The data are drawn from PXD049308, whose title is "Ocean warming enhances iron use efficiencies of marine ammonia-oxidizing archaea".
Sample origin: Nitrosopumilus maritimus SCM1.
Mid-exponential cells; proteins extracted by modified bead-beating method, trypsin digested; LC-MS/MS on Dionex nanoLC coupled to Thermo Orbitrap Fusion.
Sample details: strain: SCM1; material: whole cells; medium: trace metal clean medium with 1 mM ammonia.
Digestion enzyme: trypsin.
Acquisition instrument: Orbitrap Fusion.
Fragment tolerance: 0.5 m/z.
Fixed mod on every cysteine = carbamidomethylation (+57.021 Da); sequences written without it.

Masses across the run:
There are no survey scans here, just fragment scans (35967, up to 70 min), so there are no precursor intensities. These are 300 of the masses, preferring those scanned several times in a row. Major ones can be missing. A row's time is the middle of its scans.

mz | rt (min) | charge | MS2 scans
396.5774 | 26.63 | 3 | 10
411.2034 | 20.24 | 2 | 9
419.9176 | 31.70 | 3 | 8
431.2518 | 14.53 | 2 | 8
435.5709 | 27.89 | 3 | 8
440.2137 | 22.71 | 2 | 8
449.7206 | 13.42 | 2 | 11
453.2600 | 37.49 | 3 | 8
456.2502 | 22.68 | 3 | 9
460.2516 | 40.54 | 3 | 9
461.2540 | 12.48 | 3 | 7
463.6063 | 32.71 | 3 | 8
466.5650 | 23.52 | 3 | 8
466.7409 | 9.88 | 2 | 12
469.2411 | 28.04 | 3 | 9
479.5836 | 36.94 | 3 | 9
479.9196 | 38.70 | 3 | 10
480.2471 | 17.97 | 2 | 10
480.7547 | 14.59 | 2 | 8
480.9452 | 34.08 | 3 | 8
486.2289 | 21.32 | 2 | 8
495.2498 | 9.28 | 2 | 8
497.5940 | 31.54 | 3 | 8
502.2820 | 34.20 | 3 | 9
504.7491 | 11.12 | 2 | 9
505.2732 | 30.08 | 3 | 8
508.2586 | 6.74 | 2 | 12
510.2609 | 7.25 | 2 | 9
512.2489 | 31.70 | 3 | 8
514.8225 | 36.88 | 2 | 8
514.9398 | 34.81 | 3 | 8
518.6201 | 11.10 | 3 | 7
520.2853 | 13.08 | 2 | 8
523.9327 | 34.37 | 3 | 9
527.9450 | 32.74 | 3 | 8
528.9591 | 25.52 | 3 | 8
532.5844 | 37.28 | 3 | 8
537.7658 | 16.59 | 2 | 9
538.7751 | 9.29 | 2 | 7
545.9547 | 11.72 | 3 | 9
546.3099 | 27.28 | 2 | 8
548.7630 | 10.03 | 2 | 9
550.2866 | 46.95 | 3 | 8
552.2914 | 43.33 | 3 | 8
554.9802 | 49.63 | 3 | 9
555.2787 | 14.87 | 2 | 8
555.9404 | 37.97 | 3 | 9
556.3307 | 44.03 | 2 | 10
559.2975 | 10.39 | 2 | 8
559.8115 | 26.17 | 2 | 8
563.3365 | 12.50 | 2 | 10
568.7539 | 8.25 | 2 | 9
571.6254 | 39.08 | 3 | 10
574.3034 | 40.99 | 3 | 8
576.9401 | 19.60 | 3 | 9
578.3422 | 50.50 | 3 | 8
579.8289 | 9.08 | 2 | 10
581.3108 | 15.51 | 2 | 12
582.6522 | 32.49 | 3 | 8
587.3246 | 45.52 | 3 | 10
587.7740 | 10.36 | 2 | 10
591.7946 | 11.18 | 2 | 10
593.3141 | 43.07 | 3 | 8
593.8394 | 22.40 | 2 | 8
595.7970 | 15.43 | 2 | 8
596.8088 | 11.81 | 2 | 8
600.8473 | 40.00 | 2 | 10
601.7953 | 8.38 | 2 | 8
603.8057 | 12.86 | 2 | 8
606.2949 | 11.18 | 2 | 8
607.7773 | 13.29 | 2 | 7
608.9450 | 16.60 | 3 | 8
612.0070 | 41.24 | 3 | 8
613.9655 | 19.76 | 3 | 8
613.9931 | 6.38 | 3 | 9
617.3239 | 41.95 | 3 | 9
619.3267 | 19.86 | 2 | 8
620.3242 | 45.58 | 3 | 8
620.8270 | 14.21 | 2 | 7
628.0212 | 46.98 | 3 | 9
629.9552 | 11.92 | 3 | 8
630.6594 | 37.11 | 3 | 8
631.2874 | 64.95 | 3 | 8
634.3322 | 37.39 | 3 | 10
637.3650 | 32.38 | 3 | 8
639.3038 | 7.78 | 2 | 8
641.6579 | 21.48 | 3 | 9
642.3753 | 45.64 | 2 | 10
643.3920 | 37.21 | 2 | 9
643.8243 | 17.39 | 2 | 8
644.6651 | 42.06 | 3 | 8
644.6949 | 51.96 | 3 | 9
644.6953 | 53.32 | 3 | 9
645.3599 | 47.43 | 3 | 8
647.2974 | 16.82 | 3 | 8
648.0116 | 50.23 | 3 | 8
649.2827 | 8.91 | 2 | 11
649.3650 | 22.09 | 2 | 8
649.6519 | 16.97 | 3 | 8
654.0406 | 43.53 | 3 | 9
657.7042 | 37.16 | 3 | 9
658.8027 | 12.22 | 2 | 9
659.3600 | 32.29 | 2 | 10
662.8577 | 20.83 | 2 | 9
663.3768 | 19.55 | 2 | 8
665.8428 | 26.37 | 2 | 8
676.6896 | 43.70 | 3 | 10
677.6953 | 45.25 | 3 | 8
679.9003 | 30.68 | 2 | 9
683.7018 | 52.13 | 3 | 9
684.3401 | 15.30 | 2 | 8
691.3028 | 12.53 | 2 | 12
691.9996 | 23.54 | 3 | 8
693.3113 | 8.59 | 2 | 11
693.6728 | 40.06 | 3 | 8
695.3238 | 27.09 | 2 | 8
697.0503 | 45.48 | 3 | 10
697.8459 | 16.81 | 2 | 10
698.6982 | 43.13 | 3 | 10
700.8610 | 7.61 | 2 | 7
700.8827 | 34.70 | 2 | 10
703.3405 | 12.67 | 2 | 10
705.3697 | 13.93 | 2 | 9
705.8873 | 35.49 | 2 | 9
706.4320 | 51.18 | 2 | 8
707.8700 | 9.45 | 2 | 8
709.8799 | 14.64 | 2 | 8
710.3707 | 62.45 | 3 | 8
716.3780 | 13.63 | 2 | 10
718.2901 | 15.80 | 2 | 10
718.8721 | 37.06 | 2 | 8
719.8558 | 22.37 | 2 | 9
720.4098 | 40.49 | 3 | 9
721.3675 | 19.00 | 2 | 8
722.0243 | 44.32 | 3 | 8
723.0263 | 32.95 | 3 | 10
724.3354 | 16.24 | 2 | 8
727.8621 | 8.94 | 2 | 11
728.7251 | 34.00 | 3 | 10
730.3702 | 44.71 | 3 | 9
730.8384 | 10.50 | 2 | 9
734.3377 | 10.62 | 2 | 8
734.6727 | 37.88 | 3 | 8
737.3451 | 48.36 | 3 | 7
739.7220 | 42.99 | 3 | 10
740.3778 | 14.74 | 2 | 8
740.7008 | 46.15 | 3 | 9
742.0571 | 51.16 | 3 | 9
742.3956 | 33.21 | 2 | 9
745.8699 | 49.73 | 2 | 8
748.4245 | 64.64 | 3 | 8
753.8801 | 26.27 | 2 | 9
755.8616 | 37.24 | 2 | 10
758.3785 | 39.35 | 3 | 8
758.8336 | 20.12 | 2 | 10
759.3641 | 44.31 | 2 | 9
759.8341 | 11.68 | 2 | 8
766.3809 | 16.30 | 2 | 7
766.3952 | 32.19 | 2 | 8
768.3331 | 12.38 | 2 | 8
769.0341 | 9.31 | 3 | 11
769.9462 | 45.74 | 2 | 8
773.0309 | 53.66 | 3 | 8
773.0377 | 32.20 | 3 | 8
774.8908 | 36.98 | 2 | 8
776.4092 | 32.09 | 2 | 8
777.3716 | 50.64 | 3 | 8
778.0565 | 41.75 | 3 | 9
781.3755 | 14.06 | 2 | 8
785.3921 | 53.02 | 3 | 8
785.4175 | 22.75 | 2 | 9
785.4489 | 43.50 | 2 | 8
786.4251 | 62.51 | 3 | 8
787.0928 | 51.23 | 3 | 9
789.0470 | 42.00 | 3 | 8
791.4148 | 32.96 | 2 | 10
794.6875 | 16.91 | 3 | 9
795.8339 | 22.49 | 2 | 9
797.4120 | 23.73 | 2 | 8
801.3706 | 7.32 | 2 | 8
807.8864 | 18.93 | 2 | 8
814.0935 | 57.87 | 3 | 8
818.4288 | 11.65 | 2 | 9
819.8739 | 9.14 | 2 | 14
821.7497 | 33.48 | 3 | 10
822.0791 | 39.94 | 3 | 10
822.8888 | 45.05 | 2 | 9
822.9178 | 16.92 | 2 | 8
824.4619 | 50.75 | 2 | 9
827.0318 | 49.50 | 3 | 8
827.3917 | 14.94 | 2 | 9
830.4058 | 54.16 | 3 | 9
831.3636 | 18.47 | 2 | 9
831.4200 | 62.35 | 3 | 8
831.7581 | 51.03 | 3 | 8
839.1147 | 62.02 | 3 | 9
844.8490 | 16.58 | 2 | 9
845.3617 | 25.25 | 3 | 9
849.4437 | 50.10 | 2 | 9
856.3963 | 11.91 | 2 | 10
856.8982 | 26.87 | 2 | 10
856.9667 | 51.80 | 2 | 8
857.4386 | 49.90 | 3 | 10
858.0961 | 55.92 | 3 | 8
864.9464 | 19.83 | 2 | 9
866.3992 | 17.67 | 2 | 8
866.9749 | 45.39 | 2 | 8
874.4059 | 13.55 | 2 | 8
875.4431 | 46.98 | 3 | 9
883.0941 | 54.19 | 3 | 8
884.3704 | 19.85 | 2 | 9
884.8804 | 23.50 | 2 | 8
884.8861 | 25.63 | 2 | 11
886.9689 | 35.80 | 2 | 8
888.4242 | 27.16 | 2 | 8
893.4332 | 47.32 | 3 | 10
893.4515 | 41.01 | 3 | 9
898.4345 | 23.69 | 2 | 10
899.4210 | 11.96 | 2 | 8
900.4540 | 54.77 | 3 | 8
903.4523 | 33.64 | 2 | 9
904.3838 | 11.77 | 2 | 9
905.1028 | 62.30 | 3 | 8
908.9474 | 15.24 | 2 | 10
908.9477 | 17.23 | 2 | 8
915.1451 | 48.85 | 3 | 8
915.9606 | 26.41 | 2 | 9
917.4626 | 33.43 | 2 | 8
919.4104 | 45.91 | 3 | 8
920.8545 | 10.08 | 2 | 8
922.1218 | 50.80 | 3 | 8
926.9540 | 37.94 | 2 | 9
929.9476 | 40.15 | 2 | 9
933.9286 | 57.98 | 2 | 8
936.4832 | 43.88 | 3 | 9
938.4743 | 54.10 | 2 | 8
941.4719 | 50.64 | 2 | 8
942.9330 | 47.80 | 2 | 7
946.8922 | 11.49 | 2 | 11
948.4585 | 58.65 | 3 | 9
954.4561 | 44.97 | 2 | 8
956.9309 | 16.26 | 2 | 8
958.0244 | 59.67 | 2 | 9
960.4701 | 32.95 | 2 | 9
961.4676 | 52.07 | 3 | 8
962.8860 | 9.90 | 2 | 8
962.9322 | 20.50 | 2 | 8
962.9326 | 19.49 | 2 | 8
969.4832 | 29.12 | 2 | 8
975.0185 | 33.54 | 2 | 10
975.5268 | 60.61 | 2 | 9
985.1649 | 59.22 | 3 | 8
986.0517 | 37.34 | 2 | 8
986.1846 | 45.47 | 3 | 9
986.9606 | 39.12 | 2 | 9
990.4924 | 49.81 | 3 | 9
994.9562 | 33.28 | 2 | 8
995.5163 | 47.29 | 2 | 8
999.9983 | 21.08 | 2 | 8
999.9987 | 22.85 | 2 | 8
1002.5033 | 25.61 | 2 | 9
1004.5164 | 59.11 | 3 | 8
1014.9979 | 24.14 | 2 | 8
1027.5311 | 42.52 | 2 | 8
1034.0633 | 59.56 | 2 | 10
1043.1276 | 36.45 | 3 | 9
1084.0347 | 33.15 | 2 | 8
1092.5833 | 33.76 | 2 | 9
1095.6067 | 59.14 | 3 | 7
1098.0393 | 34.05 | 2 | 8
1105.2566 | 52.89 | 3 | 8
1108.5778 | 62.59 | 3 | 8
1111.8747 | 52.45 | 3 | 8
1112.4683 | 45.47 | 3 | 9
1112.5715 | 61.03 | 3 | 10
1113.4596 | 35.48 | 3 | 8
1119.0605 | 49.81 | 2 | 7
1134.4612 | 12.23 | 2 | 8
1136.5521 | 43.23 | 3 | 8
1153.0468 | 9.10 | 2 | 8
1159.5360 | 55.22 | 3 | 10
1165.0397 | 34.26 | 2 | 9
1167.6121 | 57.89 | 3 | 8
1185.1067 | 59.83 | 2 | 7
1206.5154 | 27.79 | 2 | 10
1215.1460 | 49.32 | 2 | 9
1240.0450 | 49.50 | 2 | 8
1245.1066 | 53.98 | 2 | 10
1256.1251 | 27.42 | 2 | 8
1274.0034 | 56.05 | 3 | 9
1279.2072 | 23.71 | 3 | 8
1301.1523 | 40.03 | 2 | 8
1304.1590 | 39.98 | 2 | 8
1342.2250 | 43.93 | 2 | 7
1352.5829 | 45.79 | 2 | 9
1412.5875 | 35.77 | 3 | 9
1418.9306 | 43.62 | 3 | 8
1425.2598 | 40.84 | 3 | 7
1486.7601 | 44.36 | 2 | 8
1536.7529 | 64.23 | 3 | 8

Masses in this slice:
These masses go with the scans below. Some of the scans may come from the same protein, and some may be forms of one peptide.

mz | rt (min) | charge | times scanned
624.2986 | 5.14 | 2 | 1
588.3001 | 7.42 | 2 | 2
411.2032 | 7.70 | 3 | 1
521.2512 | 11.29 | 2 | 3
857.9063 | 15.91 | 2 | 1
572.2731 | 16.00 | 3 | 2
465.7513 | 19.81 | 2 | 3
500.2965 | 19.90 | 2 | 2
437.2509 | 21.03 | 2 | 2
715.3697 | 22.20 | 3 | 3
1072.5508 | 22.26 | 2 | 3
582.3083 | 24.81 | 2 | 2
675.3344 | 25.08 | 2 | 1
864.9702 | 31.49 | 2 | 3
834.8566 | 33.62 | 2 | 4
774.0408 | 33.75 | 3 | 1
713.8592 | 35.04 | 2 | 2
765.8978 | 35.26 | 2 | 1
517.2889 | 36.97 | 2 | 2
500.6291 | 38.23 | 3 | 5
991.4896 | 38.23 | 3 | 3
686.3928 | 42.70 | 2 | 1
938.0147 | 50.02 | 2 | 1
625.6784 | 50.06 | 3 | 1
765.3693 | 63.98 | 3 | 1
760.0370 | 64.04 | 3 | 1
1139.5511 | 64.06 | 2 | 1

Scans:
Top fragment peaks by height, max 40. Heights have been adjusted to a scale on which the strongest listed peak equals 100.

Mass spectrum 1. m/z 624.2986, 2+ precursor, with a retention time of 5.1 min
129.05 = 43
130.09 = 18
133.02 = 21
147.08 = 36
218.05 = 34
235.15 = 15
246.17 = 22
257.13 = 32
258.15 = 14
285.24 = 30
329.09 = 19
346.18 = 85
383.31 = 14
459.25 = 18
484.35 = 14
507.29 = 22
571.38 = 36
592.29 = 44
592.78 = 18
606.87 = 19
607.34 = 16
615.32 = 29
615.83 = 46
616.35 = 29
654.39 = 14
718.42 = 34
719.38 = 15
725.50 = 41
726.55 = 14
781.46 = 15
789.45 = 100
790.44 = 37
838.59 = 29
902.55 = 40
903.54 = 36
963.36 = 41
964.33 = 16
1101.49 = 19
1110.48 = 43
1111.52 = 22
Call: CGQLAM[Oxidation]STHVK - very strong, 99%
Protein: Transcriptional regulator, ArsR family (Nmar_1352, A9A2K9)
Explained peaks: {"a(1)": 133.02, "y(1)": 147.08, "b(2)": 218.05, "y(2)": 246.17, "b(3)-NH3": 329.09, "b(3)": 346.18, "y(3)": 383.31, "b(4)": 459.25, "y(4)": 484.35, "y(5)": 571.38, "parent-H2O++": 615.32, "y(6)": 718.42, "y(6) iso1": 719.38, "y(7)": 789.45, "y(7) iso1": 790.44, "y(8)": 902.55, "b(10)": 1101.49}

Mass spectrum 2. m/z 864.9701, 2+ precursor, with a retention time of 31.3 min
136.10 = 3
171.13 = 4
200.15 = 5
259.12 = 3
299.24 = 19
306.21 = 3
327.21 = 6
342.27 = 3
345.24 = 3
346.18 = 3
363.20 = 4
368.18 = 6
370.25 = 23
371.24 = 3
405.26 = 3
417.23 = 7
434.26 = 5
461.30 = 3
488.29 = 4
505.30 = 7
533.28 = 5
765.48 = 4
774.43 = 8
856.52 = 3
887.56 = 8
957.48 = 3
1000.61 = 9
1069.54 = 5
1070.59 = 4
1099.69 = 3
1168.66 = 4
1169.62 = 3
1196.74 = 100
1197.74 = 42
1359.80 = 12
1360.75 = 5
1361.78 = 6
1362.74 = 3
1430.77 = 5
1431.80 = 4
Call: AVQAYPVLIEVNEQR - very strong, 98%
Protein: Methionine aminopeptidase (map, A9A368)
Explained peaks: {"imm Y": 136.10, "b(2)": 171.13, "b(3)": 299.24, "a(4)": 342.27, "b(4)": 370.25, "b(4) iso1": 371.24, "a(5)": 505.30, "b(5)": 533.28, "y(6)": 774.43, "y(7)": 887.56, "y(8)": 1000.61, "y(9)": 1099.69, "y(10)": 1196.74, "y(10) iso1": 1197.74, "y(11)": 1359.80, "y(11) iso1": 1360.75, "y(12)": 1430.77, "y(12) iso1": 1431.80}

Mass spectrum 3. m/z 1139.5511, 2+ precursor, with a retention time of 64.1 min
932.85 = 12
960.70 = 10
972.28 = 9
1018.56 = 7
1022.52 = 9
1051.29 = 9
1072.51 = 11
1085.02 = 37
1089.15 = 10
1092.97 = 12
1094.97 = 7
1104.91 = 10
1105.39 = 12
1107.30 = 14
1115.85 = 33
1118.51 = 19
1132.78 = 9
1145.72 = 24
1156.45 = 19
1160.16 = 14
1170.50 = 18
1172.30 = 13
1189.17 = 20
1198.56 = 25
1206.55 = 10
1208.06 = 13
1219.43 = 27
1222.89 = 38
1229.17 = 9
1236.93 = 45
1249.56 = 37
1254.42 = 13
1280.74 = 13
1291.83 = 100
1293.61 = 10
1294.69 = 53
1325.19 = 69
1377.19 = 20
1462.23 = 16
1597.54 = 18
Call: MEDLIDEAADYVLELASPQR - weak, 60%
Protein: Transcriptional regulator, ArsR family (Nmar_1352, A9A2K9), if the peptide is right
Explained peaks: none

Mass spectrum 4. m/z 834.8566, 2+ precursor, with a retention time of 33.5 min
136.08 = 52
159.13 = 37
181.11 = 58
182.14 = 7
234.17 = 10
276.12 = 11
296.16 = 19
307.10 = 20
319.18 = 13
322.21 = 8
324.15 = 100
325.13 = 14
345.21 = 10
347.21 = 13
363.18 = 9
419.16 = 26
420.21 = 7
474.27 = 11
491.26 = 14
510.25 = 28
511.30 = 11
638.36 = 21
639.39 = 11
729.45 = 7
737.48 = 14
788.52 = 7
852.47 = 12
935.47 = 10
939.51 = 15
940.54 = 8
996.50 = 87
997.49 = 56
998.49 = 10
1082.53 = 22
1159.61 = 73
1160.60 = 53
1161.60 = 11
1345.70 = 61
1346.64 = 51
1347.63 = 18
Call: YCWYGSDVFQESK - very strong, 99%
Protein: Transcriptional regulator, ArsR family (Nmar_1352, A9A2K9)
Explained peaks: {"imm W": 159.13, "y(2)": 234.17, "a(2)": 296.16, "b(2)-NH3": 307.10, "b(2)": 324.15, "y(3)-H2O": 345.21, "y(3)": 363.18, "y(4)-NH3": 474.27, "y(4)": 491.26, "b(3)": 510.25, "b(3) iso1": 511.30, "y(5)": 638.36, "y(5) iso1": 639.39, "y(6)": 737.48, "y(7)": 852.47, "y(8)": 939.51, "y(8) iso1": 940.54, "y(9)": 996.50, "y(9) iso1": 997.49, "y(10)": 1159.61, "y(10) iso1": 1160.60, "y(11)": 1345.70, "y(11) iso1": 1346.64}

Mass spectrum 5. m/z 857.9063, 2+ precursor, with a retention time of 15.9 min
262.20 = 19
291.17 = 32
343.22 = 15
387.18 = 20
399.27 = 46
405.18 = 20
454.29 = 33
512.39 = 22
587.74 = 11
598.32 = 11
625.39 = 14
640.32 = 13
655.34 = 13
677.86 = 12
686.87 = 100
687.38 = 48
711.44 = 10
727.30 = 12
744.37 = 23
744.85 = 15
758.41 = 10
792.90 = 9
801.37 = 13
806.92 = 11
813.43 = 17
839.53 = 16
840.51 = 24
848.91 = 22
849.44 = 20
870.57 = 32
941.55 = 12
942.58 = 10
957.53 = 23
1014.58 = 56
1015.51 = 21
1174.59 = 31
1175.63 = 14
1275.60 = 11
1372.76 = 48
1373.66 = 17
Call: INDPTCGSGGMLIHSR - very strong, 99%
Protein: site-specific DNA-methyltransferase (adenine-specific) (Nmar_0606, A9A373)
Explained peaks: {"y(2)": 262.20, "b(3)": 343.22, "y(3)": 399.27, "y(4)": 512.39, "y(11)++": 587.74, "y(5)": 625.39, "y(13)-H2O++": 677.86, "y(13)++": 686.87, "y(14)++": 744.37, "b(7)": 758.41, "y(15)++": 801.37, "y(7)": 813.43, "parent-H2O++": 848.91, "y(8)": 870.57, "y(9)": 957.53, "y(10)": 1014.58, "y(10) iso1": 1015.51, "y(11)": 1174.59, "y(11) iso1": 1175.63, "y(12)": 1275.60, "y(13)": 1372.76, "y(13) iso1": 1373.66}

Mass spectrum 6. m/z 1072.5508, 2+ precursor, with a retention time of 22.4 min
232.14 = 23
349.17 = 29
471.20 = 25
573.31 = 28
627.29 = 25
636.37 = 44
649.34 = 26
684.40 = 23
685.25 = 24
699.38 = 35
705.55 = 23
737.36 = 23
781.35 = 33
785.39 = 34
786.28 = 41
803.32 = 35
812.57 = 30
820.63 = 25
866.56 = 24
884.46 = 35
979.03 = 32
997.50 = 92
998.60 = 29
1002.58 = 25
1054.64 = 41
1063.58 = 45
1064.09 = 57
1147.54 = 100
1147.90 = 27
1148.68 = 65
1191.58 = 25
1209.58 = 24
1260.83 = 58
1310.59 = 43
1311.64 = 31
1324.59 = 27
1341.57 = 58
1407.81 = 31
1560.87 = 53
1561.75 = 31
Call: VAQAEHTFIPTEDGVTVTTK - strong, 90%
Protein: Methionine aminopeptidase (map, A9A368)
Explained peaks: {"y(3)": 349.17, "a(5)": 471.20, "b(6)": 636.37, "y(7)": 705.55, "b(7)": 737.36, "y(8)": 820.63, "b(8)-H2O": 866.56, "b(8)": 884.46, "b(9)": 997.50, "b(9) iso1": 998.60, "parent-H2O++": 1063.58, "y(11)": 1147.54, "y(12)": 1260.83, "b(12)": 1324.59, "y(13)": 1407.81}

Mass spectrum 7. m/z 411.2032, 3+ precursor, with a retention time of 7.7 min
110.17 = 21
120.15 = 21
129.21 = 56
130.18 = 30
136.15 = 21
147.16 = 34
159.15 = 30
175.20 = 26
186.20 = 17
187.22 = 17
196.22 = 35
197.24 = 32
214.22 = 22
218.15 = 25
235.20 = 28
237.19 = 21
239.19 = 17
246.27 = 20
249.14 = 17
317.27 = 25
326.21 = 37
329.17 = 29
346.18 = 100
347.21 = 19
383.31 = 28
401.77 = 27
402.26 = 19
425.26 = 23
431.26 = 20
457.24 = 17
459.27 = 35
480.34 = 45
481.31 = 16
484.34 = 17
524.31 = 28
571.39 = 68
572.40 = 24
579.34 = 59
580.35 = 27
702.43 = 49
Against scan 1, this peptide measures about 15.99 Da lighter. Recurring here: that scan's b(2), b(3), b(4), y(1), y(2), y(3), y(4) and y(5). Shifted by that mass: scan 1's y(6) to 702.43.
Call: CGQLAMSTHVK - very strong, 99%
Protein: Transcriptional regulator, ArsR family (Nmar_1352, A9A2K9)
Explained peaks: {"imm H": 110.17, "y(1)-H2O": 129.21, "y(1)": 147.16, "b(2)": 218.15, "y(6)+++": 235.20, "y(2)": 246.27, "b(3)-NH3": 329.17, "b(3)": 346.18, "y(3)": 383.31, "b(8)++": 425.26, "a(4)": 431.26, "b(4)": 459.27, "y(4)": 484.34, "y(5)": 571.39, "y(5) iso1": 572.40, "y(6)": 702.43}

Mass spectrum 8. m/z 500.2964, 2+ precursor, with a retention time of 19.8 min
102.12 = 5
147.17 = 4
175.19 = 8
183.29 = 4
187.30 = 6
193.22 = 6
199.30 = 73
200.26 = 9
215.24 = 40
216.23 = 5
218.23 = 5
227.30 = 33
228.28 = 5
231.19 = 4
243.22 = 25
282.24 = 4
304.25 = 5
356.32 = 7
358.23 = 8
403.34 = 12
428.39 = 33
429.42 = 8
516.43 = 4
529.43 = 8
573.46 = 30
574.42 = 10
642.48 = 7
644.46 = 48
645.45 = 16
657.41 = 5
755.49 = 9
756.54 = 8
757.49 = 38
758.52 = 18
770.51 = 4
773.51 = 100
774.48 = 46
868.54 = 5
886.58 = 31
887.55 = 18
Call: LLEAGLVER - very strong, 99%
Protein: Transcriptional regulator, ArsR family (Nmar_1352, A9A2K9)
Explained peaks: {"y(1)": 175.19, "a(2)": 199.30, "b(2)": 227.30, "y(2)": 304.25, "b(3)": 356.32, "y(3)": 403.34, "y(4)": 516.43, "y(5)": 573.46, "y(5) iso1": 574.42, "y(6)": 644.46, "y(6) iso1": 645.45, "y(7)-H2O": 755.49, "y(7)": 773.51, "y(7) iso1": 774.48, "y(8)-H2O": 868.54, "y(8)": 886.58, "y(8) iso1": 887.55}

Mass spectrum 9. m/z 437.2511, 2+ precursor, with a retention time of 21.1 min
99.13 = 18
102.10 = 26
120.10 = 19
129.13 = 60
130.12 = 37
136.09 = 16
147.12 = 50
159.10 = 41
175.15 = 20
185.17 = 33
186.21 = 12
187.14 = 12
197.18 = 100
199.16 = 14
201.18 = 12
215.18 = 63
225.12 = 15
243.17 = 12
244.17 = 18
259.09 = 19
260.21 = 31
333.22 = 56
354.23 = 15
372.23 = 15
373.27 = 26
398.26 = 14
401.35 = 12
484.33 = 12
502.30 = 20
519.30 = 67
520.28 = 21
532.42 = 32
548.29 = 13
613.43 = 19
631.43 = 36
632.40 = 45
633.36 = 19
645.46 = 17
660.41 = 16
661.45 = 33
Call: EIEELLK - very strong, 99%
Protein: site-specific DNA-methyltransferase (adenine-specific) (Nmar_0606, A9A373)
Explained peaks: {"a(1)": 102.10, "y(1)-H2O": 129.13, "y(1)": 147.12, "a(2)": 215.18, "b(2)-H2O": 225.12, "b(2)": 243.17, "y(2)": 260.21, "b(3)-H2O": 354.23, "b(3)": 372.23, "y(3)": 373.27, "y(4)-H2O": 484.33, "y(4)": 502.30, "y(5)": 631.43}

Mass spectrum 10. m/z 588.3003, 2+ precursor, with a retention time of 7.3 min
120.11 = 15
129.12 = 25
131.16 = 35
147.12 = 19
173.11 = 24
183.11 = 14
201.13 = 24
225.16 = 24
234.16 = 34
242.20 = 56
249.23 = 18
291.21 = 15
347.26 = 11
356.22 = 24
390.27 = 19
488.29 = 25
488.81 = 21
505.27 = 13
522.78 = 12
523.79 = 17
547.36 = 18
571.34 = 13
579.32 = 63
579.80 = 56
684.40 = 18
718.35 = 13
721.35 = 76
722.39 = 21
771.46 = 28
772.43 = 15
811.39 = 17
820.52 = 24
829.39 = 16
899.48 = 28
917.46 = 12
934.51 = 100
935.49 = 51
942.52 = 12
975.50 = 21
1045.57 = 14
Call: LQNVSEDVGSK - very strong, 99%
Protein: site-specific DNA-methyltransferase (adenine-specific) (Nmar_0606, A9A373)
Explained peaks: {"y(1)-H2O": 129.12, "y(1)": 147.12, "b(2)-NH3": 225.16, "y(2)": 234.16, "b(2)": 242.20, "y(3)": 291.21, "b(3)": 356.22, "y(4)": 390.27, "y(5)-NH3": 488.29, "y(5)": 505.27, "y(10)-H2O++": 522.78, "parent-H2O++": 579.32, "y(7)": 721.35, "y(7) iso1": 722.39, "y(8)": 820.52, "y(9)-NH3": 917.46, "y(9)": 934.51, "y(9) iso1": 935.49, "b(9)": 942.52, "y(10)-NH3": 1045.57}

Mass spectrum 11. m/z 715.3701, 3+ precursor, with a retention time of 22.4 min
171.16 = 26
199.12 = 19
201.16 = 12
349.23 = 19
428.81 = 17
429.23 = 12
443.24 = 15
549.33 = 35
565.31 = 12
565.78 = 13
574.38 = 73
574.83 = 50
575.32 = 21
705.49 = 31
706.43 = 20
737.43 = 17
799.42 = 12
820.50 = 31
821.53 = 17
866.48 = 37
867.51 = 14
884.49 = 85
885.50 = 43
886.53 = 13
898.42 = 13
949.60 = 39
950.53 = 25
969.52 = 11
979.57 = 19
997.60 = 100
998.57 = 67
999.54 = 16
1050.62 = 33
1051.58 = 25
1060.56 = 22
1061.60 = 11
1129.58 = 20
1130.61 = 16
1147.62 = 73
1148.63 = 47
The same neutral mass as scan 6, at another charge and at about the same time. Shared peaks include scan 6's b(7), b(8), b(9), y(3), y(7), y(8) and y(11).
Call: VAQAEHTFIPTEDGVTVTTK - very strong, 99%
Protein: Methionine aminopeptidase (map, A9A368)
Explained peaks: {"b(2)": 171.16, "y(3)": 349.23, "y(5)": 549.33, "y(11)-H2O++": 565.31, "y(11)++": 574.38, "y(7)": 705.49, "b(7)": 737.43, "y(8)": 820.50, "y(8) iso1": 821.53, "b(8)-H2O": 866.48, "b(8)-H2O iso1": 867.51, "b(8)": 884.49, "b(8) iso1": 885.50, "b(17)++": 898.42, "y(9)": 949.60, "y(9) iso1": 950.53, "a(9)": 969.52, "b(9)-H2O": 979.57, "b(9)": 997.60, "b(9) iso1": 998.57, "y(10)": 1050.62, "y(10) iso1": 1051.58, "y(11)-H2O": 1129.58, "y(11)-H2O iso1": 1130.61, "y(11)": 1147.62, "y(11) iso1": 1148.63}

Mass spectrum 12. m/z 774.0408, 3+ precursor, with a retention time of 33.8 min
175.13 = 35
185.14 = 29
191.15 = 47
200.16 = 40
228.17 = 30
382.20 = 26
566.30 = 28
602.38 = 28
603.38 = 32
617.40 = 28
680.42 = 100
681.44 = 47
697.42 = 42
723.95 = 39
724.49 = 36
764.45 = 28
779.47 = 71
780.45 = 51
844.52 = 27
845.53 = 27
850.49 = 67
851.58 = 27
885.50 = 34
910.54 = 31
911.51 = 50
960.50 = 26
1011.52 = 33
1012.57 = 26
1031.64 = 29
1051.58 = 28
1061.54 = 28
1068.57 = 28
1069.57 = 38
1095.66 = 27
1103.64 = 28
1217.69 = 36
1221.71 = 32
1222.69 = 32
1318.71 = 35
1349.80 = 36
Call: [Acetyl]-MEDLIDEAADYVLELASPQR - weak, 60%
Protein: Transcriptional regulator, ArsR family (Nmar_1352, A9A2K9), if the peptide is right
Explained peaks: {"y(1)": 175.13, "y(3)-H2O": 382.20}

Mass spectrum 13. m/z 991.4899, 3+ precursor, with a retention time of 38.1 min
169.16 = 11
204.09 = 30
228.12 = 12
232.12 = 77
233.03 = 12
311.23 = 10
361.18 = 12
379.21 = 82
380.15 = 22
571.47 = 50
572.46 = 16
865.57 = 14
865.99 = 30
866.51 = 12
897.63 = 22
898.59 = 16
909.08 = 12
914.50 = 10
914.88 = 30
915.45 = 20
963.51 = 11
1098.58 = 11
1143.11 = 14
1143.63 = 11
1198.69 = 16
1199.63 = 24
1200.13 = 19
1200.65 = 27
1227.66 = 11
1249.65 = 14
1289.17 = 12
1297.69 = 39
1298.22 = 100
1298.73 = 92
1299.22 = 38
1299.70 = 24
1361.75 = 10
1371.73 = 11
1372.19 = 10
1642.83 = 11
Call: CAFPVNTSINEVAAHYTAEPNDPITIK - strong, 90%
Protein: Methionine aminopeptidase (map, A9A368)
Explained peaks: {"a(2)": 204.09, "b(2)": 232.12, "b(3)-H2O or y(3)": 361.18, "b(3)": 379.21, "b(3) iso1": 380.15, "y(5)": 571.47, "y(5) iso1": 572.46, "y(24)+++": 865.57, "y(8)": 897.63, "y(8) iso1": 898.59, "y(25)+++": 914.88, "y(11)": 1198.69, "y(22)++": 1199.63, "y(24)++": 1297.69, "y(12)": 1361.75}

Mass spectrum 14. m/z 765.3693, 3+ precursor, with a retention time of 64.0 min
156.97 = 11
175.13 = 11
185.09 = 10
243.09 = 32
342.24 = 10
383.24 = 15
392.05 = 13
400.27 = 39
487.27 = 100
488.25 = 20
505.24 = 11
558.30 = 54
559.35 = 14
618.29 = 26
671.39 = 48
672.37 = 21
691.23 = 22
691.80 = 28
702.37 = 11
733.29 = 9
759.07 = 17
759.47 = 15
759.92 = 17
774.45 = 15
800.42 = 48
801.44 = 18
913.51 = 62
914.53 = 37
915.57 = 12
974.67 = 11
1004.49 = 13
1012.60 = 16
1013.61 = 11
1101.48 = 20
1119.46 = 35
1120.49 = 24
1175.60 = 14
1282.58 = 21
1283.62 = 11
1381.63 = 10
Call: M[Oxidation]EDLIDEAADYVLELASPQR - very strong, 99%
Protein: Transcriptional regulator, ArsR family (Nmar_1352, A9A2K9)
Explained peaks: {"y(1)": 175.13, "y(3)-NH3": 383.24, "b(3)": 392.05, "y(3)": 400.27, "y(4)": 487.27, "y(4) iso1": 488.25, "b(4)": 505.24, "y(5)": 558.30, "y(5) iso1": 559.35, "b(5)": 618.29, "y(6)": 671.39, "y(6) iso1": 672.37, "b(12)++": 691.23, "b(6)": 733.29, "parent-H2O+++": 759.47, "y(7)": 800.42, "y(7) iso1": 801.44, "y(8)": 913.51, "y(8) iso1": 914.53, "b(9)": 1004.49, "y(9)": 1012.60, "y(9) iso1": 1013.61, "b(10)-H2O": 1101.48, "b(10)": 1119.46, "b(10) iso1": 1120.49, "y(10)": 1175.60, "b(11)": 1282.58, "b(11) iso1": 1283.62, "b(12)": 1381.63}

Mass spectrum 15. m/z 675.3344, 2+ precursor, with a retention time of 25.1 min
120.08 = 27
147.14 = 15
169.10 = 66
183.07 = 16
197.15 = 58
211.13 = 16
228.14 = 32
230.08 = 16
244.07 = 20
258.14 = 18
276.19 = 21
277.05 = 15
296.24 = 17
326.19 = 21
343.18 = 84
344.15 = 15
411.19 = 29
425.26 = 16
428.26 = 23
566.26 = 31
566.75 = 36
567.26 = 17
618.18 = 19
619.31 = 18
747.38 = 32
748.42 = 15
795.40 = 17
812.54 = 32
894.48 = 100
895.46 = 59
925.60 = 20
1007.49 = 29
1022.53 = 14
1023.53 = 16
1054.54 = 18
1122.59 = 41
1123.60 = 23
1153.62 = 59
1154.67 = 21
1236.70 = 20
Call: LNDIFEENVEK - very strong, 99%
Protein: site-specific DNA-methyltransferase (adenine-specific) (Nmar_0606, A9A373)
Explained peaks: {"imm F": 120.08, "y(1)": 147.14, "b(2)-NH3": 211.13, "b(2)": 228.14, "y(2)-H2O": 258.14, "y(2)": 276.19, "b(3)-NH3": 326.19, "b(3)": 343.18, "a(4)": 428.26, "y(6)": 747.38, "y(6) iso1": 748.42, "y(7)": 894.48, "y(7) iso1": 895.46, "y(8)": 1007.49, "y(9)": 1122.59, "y(9) iso1": 1123.60, "y(10)": 1236.70}

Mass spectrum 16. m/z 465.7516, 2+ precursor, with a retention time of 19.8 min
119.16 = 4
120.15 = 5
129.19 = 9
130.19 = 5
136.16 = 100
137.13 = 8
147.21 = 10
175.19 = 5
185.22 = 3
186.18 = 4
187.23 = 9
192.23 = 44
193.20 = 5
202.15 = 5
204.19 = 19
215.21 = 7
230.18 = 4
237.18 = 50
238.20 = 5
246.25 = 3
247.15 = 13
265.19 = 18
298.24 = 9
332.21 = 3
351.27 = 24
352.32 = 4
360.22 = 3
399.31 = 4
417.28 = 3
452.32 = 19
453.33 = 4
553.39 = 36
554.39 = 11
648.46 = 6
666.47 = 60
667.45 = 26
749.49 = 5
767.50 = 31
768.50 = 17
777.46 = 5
Call: YTLTTFGK - very strong, 99%
Protein: Transcriptional regulator, ArsR family (Nmar_1352, A9A2K9)
Explained peaks: {"imm F": 120.15, "y(1)-H2O": 129.19, "y(1)": 147.21, "y(2)-H2O": 186.18, "y(2)-NH3": 187.23, "y(2)": 204.19, "a(2)": 237.18, "b(2)-H2O": 247.15, "b(2)": 265.19, "y(3)": 351.27, "y(3) iso1": 352.32, "b(3)-H2O": 360.22, "y(4)": 452.32, "y(4) iso1": 453.33, "y(5)": 553.39, "y(5) iso1": 554.39, "y(6)-H2O": 648.46, "y(6)": 666.47, "y(6) iso1": 667.45, "y(7)-H2O": 749.49, "y(7)": 767.50, "y(7) iso1": 768.50}

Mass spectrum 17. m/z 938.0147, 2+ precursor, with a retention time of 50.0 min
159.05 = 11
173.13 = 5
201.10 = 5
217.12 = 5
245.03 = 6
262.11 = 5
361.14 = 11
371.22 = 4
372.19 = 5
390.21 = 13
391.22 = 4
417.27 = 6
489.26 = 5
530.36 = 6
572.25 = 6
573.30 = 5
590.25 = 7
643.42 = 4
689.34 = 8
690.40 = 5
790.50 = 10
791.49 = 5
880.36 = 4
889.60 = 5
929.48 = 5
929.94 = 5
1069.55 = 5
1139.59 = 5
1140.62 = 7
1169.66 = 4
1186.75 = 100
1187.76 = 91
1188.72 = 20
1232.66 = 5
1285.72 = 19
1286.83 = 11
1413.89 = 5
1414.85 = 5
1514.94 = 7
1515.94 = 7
Call: SICTQVPSLVFLLQNR - very strong, 99%
Protein: Transcriptional regulator, ArsR family (Nmar_1352, A9A2K9)
Explained peaks: {"a(2)": 173.13, "b(2)": 201.10, "b(3)": 361.14, "y(3)": 417.27, "y(4)": 530.36, "b(5)-H2O": 572.25, "b(5)": 590.25, "y(5)": 643.42, "b(6)": 689.34, "b(6) iso1": 690.40, "y(6)": 790.50, "y(6) iso1": 791.49, "y(7)": 889.60, "y(10)-NH3": 1169.66, "y(10)": 1186.75, "y(10) iso1": 1187.76, "b(11)": 1232.66, "y(11)": 1285.72, "y(11) iso1": 1286.83, "y(12)": 1413.89, "y(12) iso1": 1414.85, "y(13)": 1514.94, "y(13) iso1": 1515.94}

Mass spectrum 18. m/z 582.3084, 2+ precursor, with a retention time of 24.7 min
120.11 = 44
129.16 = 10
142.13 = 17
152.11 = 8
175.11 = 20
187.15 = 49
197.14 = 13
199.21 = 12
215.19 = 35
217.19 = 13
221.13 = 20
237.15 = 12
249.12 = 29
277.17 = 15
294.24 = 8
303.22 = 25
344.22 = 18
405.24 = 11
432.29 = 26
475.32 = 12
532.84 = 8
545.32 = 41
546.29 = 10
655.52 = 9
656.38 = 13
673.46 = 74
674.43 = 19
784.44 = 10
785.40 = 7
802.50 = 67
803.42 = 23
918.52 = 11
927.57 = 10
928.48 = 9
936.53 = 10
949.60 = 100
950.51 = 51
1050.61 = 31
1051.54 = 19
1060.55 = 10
Call: LTFEQLEQR - very strong, 99%
Protein: site-specific DNA-methyltransferase (adenine-specific) (Nmar_0606, A9A373)
Explained peaks: {"imm F": 120.11, "y(1)": 175.11, "a(2)": 187.15, "b(2)-H2O": 197.14, "b(2)": 215.19, "y(2)": 303.22, "b(3)-H2O": 344.22, "y(3)": 432.29, "y(7)++": 475.32, "y(4)": 545.32, "y(4) iso1": 546.29, "y(5)-NH3": 656.38, "y(5)": 673.46, "y(5) iso1": 674.43, "y(6)-H2O": 784.44, "y(6)": 802.50, "y(6) iso1": 803.42, "y(7)": 949.60, "y(7) iso1": 950.51, "y(8)": 1050.61, "y(8) iso1": 1051.54}

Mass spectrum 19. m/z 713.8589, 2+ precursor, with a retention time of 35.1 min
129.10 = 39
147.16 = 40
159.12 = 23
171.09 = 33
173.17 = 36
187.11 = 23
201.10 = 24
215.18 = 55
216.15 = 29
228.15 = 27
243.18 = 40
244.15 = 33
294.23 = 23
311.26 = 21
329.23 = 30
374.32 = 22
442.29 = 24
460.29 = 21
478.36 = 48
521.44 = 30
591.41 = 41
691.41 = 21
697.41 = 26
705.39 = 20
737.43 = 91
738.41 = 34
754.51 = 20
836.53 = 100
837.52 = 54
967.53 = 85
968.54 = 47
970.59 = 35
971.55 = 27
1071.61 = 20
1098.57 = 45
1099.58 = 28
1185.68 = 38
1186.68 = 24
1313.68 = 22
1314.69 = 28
Call: LGGTMMVSEFNIK - very strong, 99%
Protein: site-specific DNA-methyltransferase (adenine-specific) (Nmar_0606, A9A373)
Explained peaks: {"y(1)-H2O": 129.10, "y(1)": 147.16, "b(2)": 171.09, "b(3)": 228.15, "y(2)-NH3": 243.18, "b(4)-H2O": 311.26, "b(4)": 329.23, "y(3)": 374.32, "b(5)-H2O": 442.29, "b(5)": 460.29, "y(4)": 521.44, "b(6) or y(10)-H2O++": 591.41, "y(6)": 737.43, "y(6) iso1": 738.41, "y(7)": 836.53, "y(7) iso1": 837.52, "y(8)": 967.53, "y(8) iso1": 968.54, "y(9)": 1098.57, "y(9) iso1": 1099.58, "y(12)": 1313.68}

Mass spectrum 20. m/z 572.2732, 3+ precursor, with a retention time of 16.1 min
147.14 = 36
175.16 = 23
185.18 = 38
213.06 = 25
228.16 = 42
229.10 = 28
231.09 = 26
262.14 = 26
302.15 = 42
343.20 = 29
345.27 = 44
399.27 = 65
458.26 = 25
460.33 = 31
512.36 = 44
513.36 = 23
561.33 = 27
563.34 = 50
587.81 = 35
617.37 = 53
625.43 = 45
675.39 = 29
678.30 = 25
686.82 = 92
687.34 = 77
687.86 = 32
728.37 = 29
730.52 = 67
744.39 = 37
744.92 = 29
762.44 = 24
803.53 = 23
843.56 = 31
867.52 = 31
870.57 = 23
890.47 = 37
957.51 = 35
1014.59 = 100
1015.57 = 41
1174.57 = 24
Same neutral mass as scan 5, in a different charge state and at about the same time. The peaks in common include scan 5's y(5), y(8), y(9), y(10), y(11), y(11)++, y(13)++ and y(14)++.
Call: INDPTCGSGGMLIHSR - very strong, 99%
Protein: site-specific DNA-methyltransferase (adenine-specific) (Nmar_0606, A9A373)
Explained peaks: {"y(1)": 175.16, "b(2)": 228.16, "y(2)": 262.14, "b(3)": 343.20, "y(3)": 399.27, "y(13)+++": 458.26, "y(4)": 512.36, "y(11)++": 587.81, "y(5)": 625.43, "y(13)-NH3++ or y(13)-H2O++": 678.30, "y(13)++": 686.82, "y(14)++": 744.39, "y(8)": 870.57, "y(9)": 957.51, "y(10)": 1014.59, "y(10) iso1": 1015.57, "y(11)": 1174.57}

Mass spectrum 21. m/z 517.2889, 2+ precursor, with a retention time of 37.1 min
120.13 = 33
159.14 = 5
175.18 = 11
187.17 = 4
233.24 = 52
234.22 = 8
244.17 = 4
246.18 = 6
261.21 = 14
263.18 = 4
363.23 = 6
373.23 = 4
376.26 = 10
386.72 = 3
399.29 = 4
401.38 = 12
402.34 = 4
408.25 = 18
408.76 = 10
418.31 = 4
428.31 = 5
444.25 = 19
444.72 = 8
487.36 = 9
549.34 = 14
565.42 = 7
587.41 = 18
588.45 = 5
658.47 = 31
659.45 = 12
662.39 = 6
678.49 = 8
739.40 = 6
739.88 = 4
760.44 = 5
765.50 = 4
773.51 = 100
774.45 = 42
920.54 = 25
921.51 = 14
Call: LFDAADILR - very strong, 99%
Protein: site-specific DNA-methyltransferase (adenine-specific) (Nmar_0606, A9A373)
Explained peaks: {"imm F": 120.13, "y(1)": 175.18, "a(2)": 233.24, "b(2)-NH3": 244.17, "b(2)": 261.21, "b(3)": 376.26, "y(3)": 401.38, "y(3) iso1": 402.34, "y(5)": 587.41, "y(5) iso1": 588.45, "y(6)": 658.47, "y(6) iso1": 659.45, "y(7)": 773.51, "y(7) iso1": 774.45, "y(8)": 920.54, "y(8) iso1": 921.51}

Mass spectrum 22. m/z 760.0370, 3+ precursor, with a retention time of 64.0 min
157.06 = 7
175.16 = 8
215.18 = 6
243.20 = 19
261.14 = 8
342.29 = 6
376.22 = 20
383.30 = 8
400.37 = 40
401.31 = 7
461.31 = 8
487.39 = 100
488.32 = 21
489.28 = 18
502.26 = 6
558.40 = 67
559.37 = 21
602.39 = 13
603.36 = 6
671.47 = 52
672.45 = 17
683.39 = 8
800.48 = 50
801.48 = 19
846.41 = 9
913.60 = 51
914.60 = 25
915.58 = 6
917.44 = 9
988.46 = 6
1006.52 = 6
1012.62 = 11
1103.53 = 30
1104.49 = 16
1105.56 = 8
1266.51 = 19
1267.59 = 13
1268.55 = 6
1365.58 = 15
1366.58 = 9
Relative to scan 14, this peptide measures about 16.00 Da lighter. Shared peaks include that scan's y(1), y(3), y(4), y(5), y(6), y(7), y(8) and y(9). Shifted by that mass: that scan's b(3) to 376.22, b(5) to 602.39, b(9) to 988.46, b(10) to 1103.53, b(11) to 1266.51.
Call: MEDLIDEAADYVLELASPQR - very strong, 99%
Protein: Transcriptional regulator, ArsR family (Nmar_1352, A9A2K9)
Explained peaks: {"y(1)-H2O": 157.06, "y(1)": 175.16, "b(2)-H2O": 243.20, "b(2)": 261.14, "b(3)": 376.22, "y(3)-NH3": 383.30, "y(3)": 400.37, "y(3) iso1": 401.31, "a(4)": 461.31, "y(4)": 487.39, "y(4) iso1": 488.32, "y(5)": 558.40, "y(5) iso1": 559.37, "b(5)": 602.39, "b(5) iso1": 603.36, "y(6)": 671.47, "y(6) iso1": 672.45, "b(12)++": 683.39, "y(7)": 800.48, "y(7) iso1": 801.48, "b(7)": 846.41, "y(8)": 913.60, "y(8) iso1": 914.60, "b(8)": 917.44, "b(9)": 988.46, "y(9)": 1012.62, "b(10)": 1103.53, "b(10) iso1": 1104.49, "b(11)": 1266.51, "b(11) iso1": 1267.59, "b(12)": 1365.58, "b(12) iso1": 1366.58}

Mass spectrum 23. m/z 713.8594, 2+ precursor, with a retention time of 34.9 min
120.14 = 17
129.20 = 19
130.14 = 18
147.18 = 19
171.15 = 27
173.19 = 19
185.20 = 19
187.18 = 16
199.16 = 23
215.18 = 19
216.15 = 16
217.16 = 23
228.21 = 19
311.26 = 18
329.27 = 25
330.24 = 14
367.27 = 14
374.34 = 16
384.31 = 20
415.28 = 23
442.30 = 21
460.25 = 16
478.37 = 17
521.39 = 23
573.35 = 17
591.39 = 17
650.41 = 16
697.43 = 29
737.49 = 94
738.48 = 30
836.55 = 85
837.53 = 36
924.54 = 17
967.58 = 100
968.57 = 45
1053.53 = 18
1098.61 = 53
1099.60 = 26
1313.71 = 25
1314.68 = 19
The same precursor as scan 19 and at about the same time. Recurring here: scan 19's y(1), y(3), y(4), y(6), y(7), y(8), y(9) and y(12).
Call: LGGTMMVSEFNIK - very strong, 99%
Protein: site-specific DNA-methyltransferase (adenine-specific) (Nmar_0606, A9A373)
Explained peaks: {"imm F": 120.14, "y(1)-H2O": 129.20, "y(1)": 147.18, "b(2)": 171.15, "b(3)": 228.21, "b(4)-H2O": 311.26, "b(4)": 329.27, "y(3)": 374.34, "b(5)-H2O": 442.30, "b(5)": 460.25, "y(4)": 521.39, "b(6)-H2O": 573.35, "b(6)": 591.39, "y(5)": 650.41, "y(6)": 737.49, "y(6) iso1": 738.48, "y(7)": 836.55, "y(7) iso1": 837.53, "y(8)": 967.58, "y(8) iso1": 968.57, "b(10)": 1053.53, "y(9)": 1098.61, "y(9) iso1": 1099.60, "y(12)": 1313.71, "y(12) iso1": 1314.68}

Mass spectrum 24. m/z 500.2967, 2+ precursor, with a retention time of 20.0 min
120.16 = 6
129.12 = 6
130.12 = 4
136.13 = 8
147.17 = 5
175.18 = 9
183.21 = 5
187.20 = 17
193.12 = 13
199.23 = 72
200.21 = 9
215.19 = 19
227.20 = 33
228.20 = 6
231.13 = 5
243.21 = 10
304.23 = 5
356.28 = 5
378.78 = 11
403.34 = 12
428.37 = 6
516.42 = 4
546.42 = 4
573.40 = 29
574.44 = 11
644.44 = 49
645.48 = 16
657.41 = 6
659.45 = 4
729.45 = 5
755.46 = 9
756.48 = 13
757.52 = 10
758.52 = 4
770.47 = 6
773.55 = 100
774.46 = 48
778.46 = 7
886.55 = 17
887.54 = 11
Same precursor as scan 8 and at about the same time. The peaks in common include that scan's y(1), y(2), y(3), y(4), y(5), y(6), y(7) and y(8).
Call: LLEAGLVER - very strong, 99%
Protein: Transcriptional regulator, ArsR family (Nmar_1352, A9A2K9)
Explained peaks: {"y(1)": 175.18, "a(2)": 199.23, "b(2)": 227.20, "y(2)": 304.23, "b(3)": 356.28, "y(3)": 403.34, "y(4)": 516.42, "y(5)": 573.40, "y(5) iso1": 574.44, "y(6)": 644.44, "y(6) iso1": 645.48, "y(7)-H2O": 755.46, "y(7)-NH3": 756.48, "y(7)": 773.55, "y(7) iso1": 774.46, "y(8)": 886.55, "y(8) iso1": 887.54}

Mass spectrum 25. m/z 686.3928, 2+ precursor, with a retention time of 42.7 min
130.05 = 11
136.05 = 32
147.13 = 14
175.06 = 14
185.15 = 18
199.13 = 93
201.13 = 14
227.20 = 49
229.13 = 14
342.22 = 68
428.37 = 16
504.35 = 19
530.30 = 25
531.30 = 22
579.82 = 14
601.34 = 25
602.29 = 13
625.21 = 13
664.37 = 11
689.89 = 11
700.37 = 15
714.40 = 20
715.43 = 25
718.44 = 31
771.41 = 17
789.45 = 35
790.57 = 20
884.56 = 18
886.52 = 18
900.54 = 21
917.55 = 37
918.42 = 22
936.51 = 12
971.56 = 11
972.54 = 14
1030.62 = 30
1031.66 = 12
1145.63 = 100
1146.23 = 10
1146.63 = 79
Call: IIDIQATIDELK - very strong, 99%
Protein: site-specific DNA-methyltransferase (adenine-specific) (Nmar_0606, A9A373)
Explained peaks: {"y(1)-NH3": 130.05, "y(1)": 147.13, "a(2)": 199.13, "b(2)": 227.20, "b(3)": 342.22, "y(4)": 504.35, "y(6)-H2O": 700.37, "y(6)": 718.44, "y(7)-H2O": 771.41, "y(7)": 789.45, "y(7) iso1": 790.57, "y(8)-NH3": 900.54, "y(8)": 917.55, "y(8) iso1": 918.42, "y(9)": 1030.62, "y(9) iso1": 1031.66, "y(10)": 1145.63}

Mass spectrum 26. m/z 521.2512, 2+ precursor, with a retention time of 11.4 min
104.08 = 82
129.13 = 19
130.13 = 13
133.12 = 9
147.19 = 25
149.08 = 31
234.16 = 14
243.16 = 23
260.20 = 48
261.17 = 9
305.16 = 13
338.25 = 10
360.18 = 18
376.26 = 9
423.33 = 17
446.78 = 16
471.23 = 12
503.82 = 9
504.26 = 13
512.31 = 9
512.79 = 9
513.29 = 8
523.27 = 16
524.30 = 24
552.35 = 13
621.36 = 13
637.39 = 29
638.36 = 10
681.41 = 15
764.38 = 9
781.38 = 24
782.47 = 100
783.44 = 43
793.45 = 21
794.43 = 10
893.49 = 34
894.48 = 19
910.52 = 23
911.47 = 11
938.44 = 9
Call: MQTEEYIK - very strong, 99%
Protein: Methionine aminopeptidase (map, A9A368)
Explained peaks: {"y(1)-H2O": 129.13, "y(1)": 147.19, "b(2)-NH3": 243.16, "b(2) or y(2)": 260.20, "y(3)": 423.33, "parent-H2O++": 512.31, "y(4)": 552.35, "y(5)": 681.41, "b(6)-H2O": 764.38, "y(6)": 782.47, "y(6) iso1": 783.44, "y(7)-NH3": 893.49, "y(7)-NH3 iso1": 894.48, "y(7)": 910.52, "y(7) iso1": 911.47}

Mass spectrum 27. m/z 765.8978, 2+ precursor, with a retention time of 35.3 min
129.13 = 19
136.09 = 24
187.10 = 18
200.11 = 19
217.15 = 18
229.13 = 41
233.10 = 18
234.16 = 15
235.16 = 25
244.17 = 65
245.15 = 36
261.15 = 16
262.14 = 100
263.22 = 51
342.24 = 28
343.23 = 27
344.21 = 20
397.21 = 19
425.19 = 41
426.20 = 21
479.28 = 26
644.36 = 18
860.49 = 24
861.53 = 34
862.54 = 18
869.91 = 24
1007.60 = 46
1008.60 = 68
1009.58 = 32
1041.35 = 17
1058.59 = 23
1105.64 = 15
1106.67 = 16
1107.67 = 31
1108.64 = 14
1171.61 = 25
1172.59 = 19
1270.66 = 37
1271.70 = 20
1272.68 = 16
Call: FNYVFSESTIVPK - very strong, 99%
Protein: Transcriptional regulator, ArsR family (Nmar_1352, A9A2K9)
Explained peaks: {"y(1)-H2O": 129.13, "imm Y": 136.09, "y(2)": 244.17, "b(2)": 262.14, "y(3)": 343.23, "a(3)": 397.21, "b(3)": 425.19, "y(6)": 644.36, "y(8)": 860.49, "y(9)": 1007.60, "y(10)": 1106.67, "b(10)-NH3": 1171.61, "b(10)-NH3 iso1": 1172.59, "b(11)-NH3": 1270.66, "b(11)-NH3 iso1": 1271.70}

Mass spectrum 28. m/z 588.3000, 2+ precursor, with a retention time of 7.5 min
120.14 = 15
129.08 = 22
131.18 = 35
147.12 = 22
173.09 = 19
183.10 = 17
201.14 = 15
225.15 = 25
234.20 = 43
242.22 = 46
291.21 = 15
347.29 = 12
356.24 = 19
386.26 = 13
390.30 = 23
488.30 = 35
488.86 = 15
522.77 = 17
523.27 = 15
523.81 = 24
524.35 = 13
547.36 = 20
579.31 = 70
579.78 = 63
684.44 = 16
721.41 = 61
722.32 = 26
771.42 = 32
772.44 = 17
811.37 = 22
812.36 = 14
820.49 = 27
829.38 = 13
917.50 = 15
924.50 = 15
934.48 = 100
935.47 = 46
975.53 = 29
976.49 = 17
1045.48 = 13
Same precursor as scan 10 and at about the same time. Shared peaks include that scan's b(3), y(1), y(2), y(3), y(4), y(7), y(8) and y(9).
Call: LQNVSEDVGSK - very strong, 99%
Protein: site-specific DNA-methyltransferase (adenine-specific) (Nmar_0606, A9A373)
Explained peaks: {"y(1)-H2O": 129.08, "y(1)": 147.12, "b(2)-NH3": 225.15, "y(2)": 234.20, "b(2)": 242.22, "y(3)": 291.21, "b(3)": 356.24, "y(4)": 390.30, "y(5)-NH3": 488.30, "y(10)-H2O++": 522.77, "parent-H2O++": 579.31, "y(7)": 721.41, "y(7) iso1": 722.32, "y(8)": 820.49, "y(9)-NH3": 917.50, "b(9)-H2O": 924.50, "y(9)": 934.48, "y(9) iso1": 935.47, "y(10)-NH3": 1045.48}

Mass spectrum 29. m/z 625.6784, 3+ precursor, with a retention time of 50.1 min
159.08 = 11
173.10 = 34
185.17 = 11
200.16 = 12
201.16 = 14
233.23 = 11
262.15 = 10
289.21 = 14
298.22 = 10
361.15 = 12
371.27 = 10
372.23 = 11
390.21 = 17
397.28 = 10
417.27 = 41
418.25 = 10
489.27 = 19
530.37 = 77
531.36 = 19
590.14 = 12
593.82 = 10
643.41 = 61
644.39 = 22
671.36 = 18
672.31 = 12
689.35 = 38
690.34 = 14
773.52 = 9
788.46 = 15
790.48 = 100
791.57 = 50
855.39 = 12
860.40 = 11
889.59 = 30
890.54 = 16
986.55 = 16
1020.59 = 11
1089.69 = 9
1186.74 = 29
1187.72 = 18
The same neutral mass as scan 17, in a different charge state and at about the same time. Shared peaks include scan 17's b(3), b(6), y(3), y(4), y(5), y(6), y(7) and y(10).
Call: SICTQVPSLVFLLQNR - very strong, 99%
Protein: Transcriptional regulator, ArsR family (Nmar_1352, A9A2K9)
Explained peaks: {"a(2)": 173.10, "b(2)": 201.16, "y(2)": 289.21, "b(3)": 361.15, "y(3)": 417.27, "y(3) iso1": 418.25, "y(4)": 530.37, "y(4) iso1": 531.36, "y(10)++": 593.82, "y(5)": 643.41, "y(5) iso1": 644.39, "b(6)-H2O": 671.36, "b(6)": 689.35, "b(6) iso1": 690.34, "y(6)-NH3": 773.52, "y(6)": 790.48, "y(6) iso1": 791.57, "y(7)": 889.59, "y(7) iso1": 890.54, "b(9)": 986.55, "y(9)": 1089.69, "y(10)": 1186.74, "y(10) iso1": 1187.72}

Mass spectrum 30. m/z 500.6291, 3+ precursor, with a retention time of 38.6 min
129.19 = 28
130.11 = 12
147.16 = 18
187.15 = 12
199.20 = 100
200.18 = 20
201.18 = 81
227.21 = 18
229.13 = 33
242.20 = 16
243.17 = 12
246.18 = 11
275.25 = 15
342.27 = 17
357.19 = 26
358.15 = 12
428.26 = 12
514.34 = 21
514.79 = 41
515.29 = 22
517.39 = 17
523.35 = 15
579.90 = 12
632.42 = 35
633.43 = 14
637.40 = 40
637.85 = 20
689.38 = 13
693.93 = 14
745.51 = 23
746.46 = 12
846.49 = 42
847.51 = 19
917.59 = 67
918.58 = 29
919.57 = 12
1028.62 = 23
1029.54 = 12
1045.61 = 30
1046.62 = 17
Compared with scan 25, this peptide measures about 128.09 Da heavier. Shared peaks include scan 25's b(2), b(3) and y(1). Shifted by that mass: scan 25's y(4) to 632.42 (y(5) here), y(6) to 846.49 (y(7) here), y(7) to 917.59 (y(8) here), y(8) to 1045.61 (y(9) here).
Call: IIDIQATIDELKK - very strong, 99%
Protein: site-specific DNA-methyltransferase (adenine-specific) (Nmar_0606, A9A373)
Explained peaks: {"y(1)-H2O": 129.19, "y(1)": 147.16, "a(2)": 199.20, "b(2)": 227.21, "y(2)": 275.25, "b(3)": 342.27, "y(9)-H2O++": 514.34, "y(4)": 517.39, "y(9)++": 523.35, "y(10)++": 579.90, "y(5)": 632.42, "y(5) iso1": 633.43, "y(11)++": 637.40, "y(12)++": 693.93, "y(6)": 745.51, "y(6) iso1": 746.46, "y(7)": 846.49, "y(7) iso1": 847.51, "y(8)": 917.59, "y(8) iso1": 918.58, "y(9)-NH3": 1028.62, "y(9)-NH3 iso1": 1029.54, "y(9)": 1045.61, "y(9) iso1": 1046.62}

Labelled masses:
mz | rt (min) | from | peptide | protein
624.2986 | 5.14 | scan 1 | CGQLAM[Oxidation]STHVK | Transcriptional regulator, ArsR family (A9A2K9)
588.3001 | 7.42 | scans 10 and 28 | LQNVSEDVGSK | site-specific DNA-methyltransferase (adenine-specific) (A9A373)
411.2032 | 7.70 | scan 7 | CGQLAMSTHVK | Transcriptional regulator, ArsR family (A9A2K9)
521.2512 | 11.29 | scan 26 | MQTEEYIK | map
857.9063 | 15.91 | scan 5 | INDPTCGSGGMLIHSR | site-specific DNA-methyltransferase (adenine-specific) (A9A373)
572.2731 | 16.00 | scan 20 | INDPTCGSGGMLIHSR | site-specific DNA-methyltransferase (adenine-specific) (A9A373)
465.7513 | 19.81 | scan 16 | YTLTTFGK | Transcriptional regulator, ArsR family (A9A2K9)
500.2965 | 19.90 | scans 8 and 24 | LLEAGLVER | Transcriptional regulator, ArsR family (A9A2K9)
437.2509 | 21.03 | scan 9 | EIEELLK | site-specific DNA-methyltransferase (adenine-specific) (A9A373)
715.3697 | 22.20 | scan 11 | VAQAEHTFIPTEDGVTVTTK | map
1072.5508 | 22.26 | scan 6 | VAQAEHTFIPTEDGVTVTTK | map
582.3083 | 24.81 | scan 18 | LTFEQLEQR | site-specific DNA-methyltransferase (adenine-specific) (A9A373)
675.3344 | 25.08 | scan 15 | LNDIFEENVEK | site-specific DNA-methyltransferase (adenine-specific) (A9A373)
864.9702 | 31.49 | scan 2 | AVQAYPVLIEVNEQR | map
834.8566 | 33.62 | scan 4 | YCWYGSDVFQESK | Transcriptional regulator, ArsR family (A9A2K9)
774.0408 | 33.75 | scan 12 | [Acetyl]-MEDLIDEAADYVLELASPQR (uncertain) | Transcriptional regulator, ArsR family (A9A2K9), if the peptide is right
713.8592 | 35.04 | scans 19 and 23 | LGGTMMVSEFNIK | site-specific DNA-methyltransferase (adenine-specific) (A9A373)
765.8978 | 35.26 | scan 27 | FNYVFSESTIVPK | Transcriptional regulator, ArsR family (A9A2K9)
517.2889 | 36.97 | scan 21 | LFDAADILR | site-specific DNA-methyltransferase (adenine-specific) (A9A373)
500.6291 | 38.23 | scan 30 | IIDIQATIDELKK | site-specific DNA-methyltransferase (adenine-specific) (A9A373)
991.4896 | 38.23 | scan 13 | CAFPVNTSINEVAAHYTAEPNDPITIK | map
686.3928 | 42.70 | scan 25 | IIDIQATIDELK | site-specific DNA-methyltransferase (adenine-specific) (A9A373)
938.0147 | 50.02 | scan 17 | SICTQVPSLVFLLQNR | Transcriptional regulator, ArsR family (A9A2K9)
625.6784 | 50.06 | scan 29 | SICTQVPSLVFLLQNR | Transcriptional regulator, ArsR family (A9A2K9)
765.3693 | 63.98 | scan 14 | M[Oxidation]EDLIDEAADYVLELASPQR | Transcriptional regulator, ArsR family (A9A2K9)
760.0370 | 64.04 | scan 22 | MEDLIDEAADYVLELASPQR | Transcriptional regulator, ArsR family (A9A2K9)
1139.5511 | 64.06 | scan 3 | MEDLIDEAADYVLELASPQR (uncertain) | Transcriptional regulator, ArsR family (A9A2K9), if the peptide is right

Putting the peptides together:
- Scans 1, 4, 7, 8, 14, 16, 17, 22, 24, 27 and 29: 7 peptides of Transcriptional regulator, ArsR family (Nmar_1352, A9A2K9). These scans cover residues 1-20, 69-92, 111-121, 166-178, 192-200 and 251-263 of its 266 residues. Scans 3 and 12 may belong here too.
- Scans 2, 6, 11, 13 and 26: 4 peptides of Methionine aminopeptidase (map, A9A368). These scans cover residues 1-8, 48-74 and 262-296 of its 297 residues.
- Scans 5, 9, 10, 15, 18, 19, 20, 21, 23, 25, 28 and 30: 9 peptides of site-specific DNA-methyltransferase (adenine-specific) (Nmar_0606, A9A373). These scans cover residues 7-24, 45-55, 87-97, 113-125, 205-220, 236-242 and 488-500 of its 523 residues.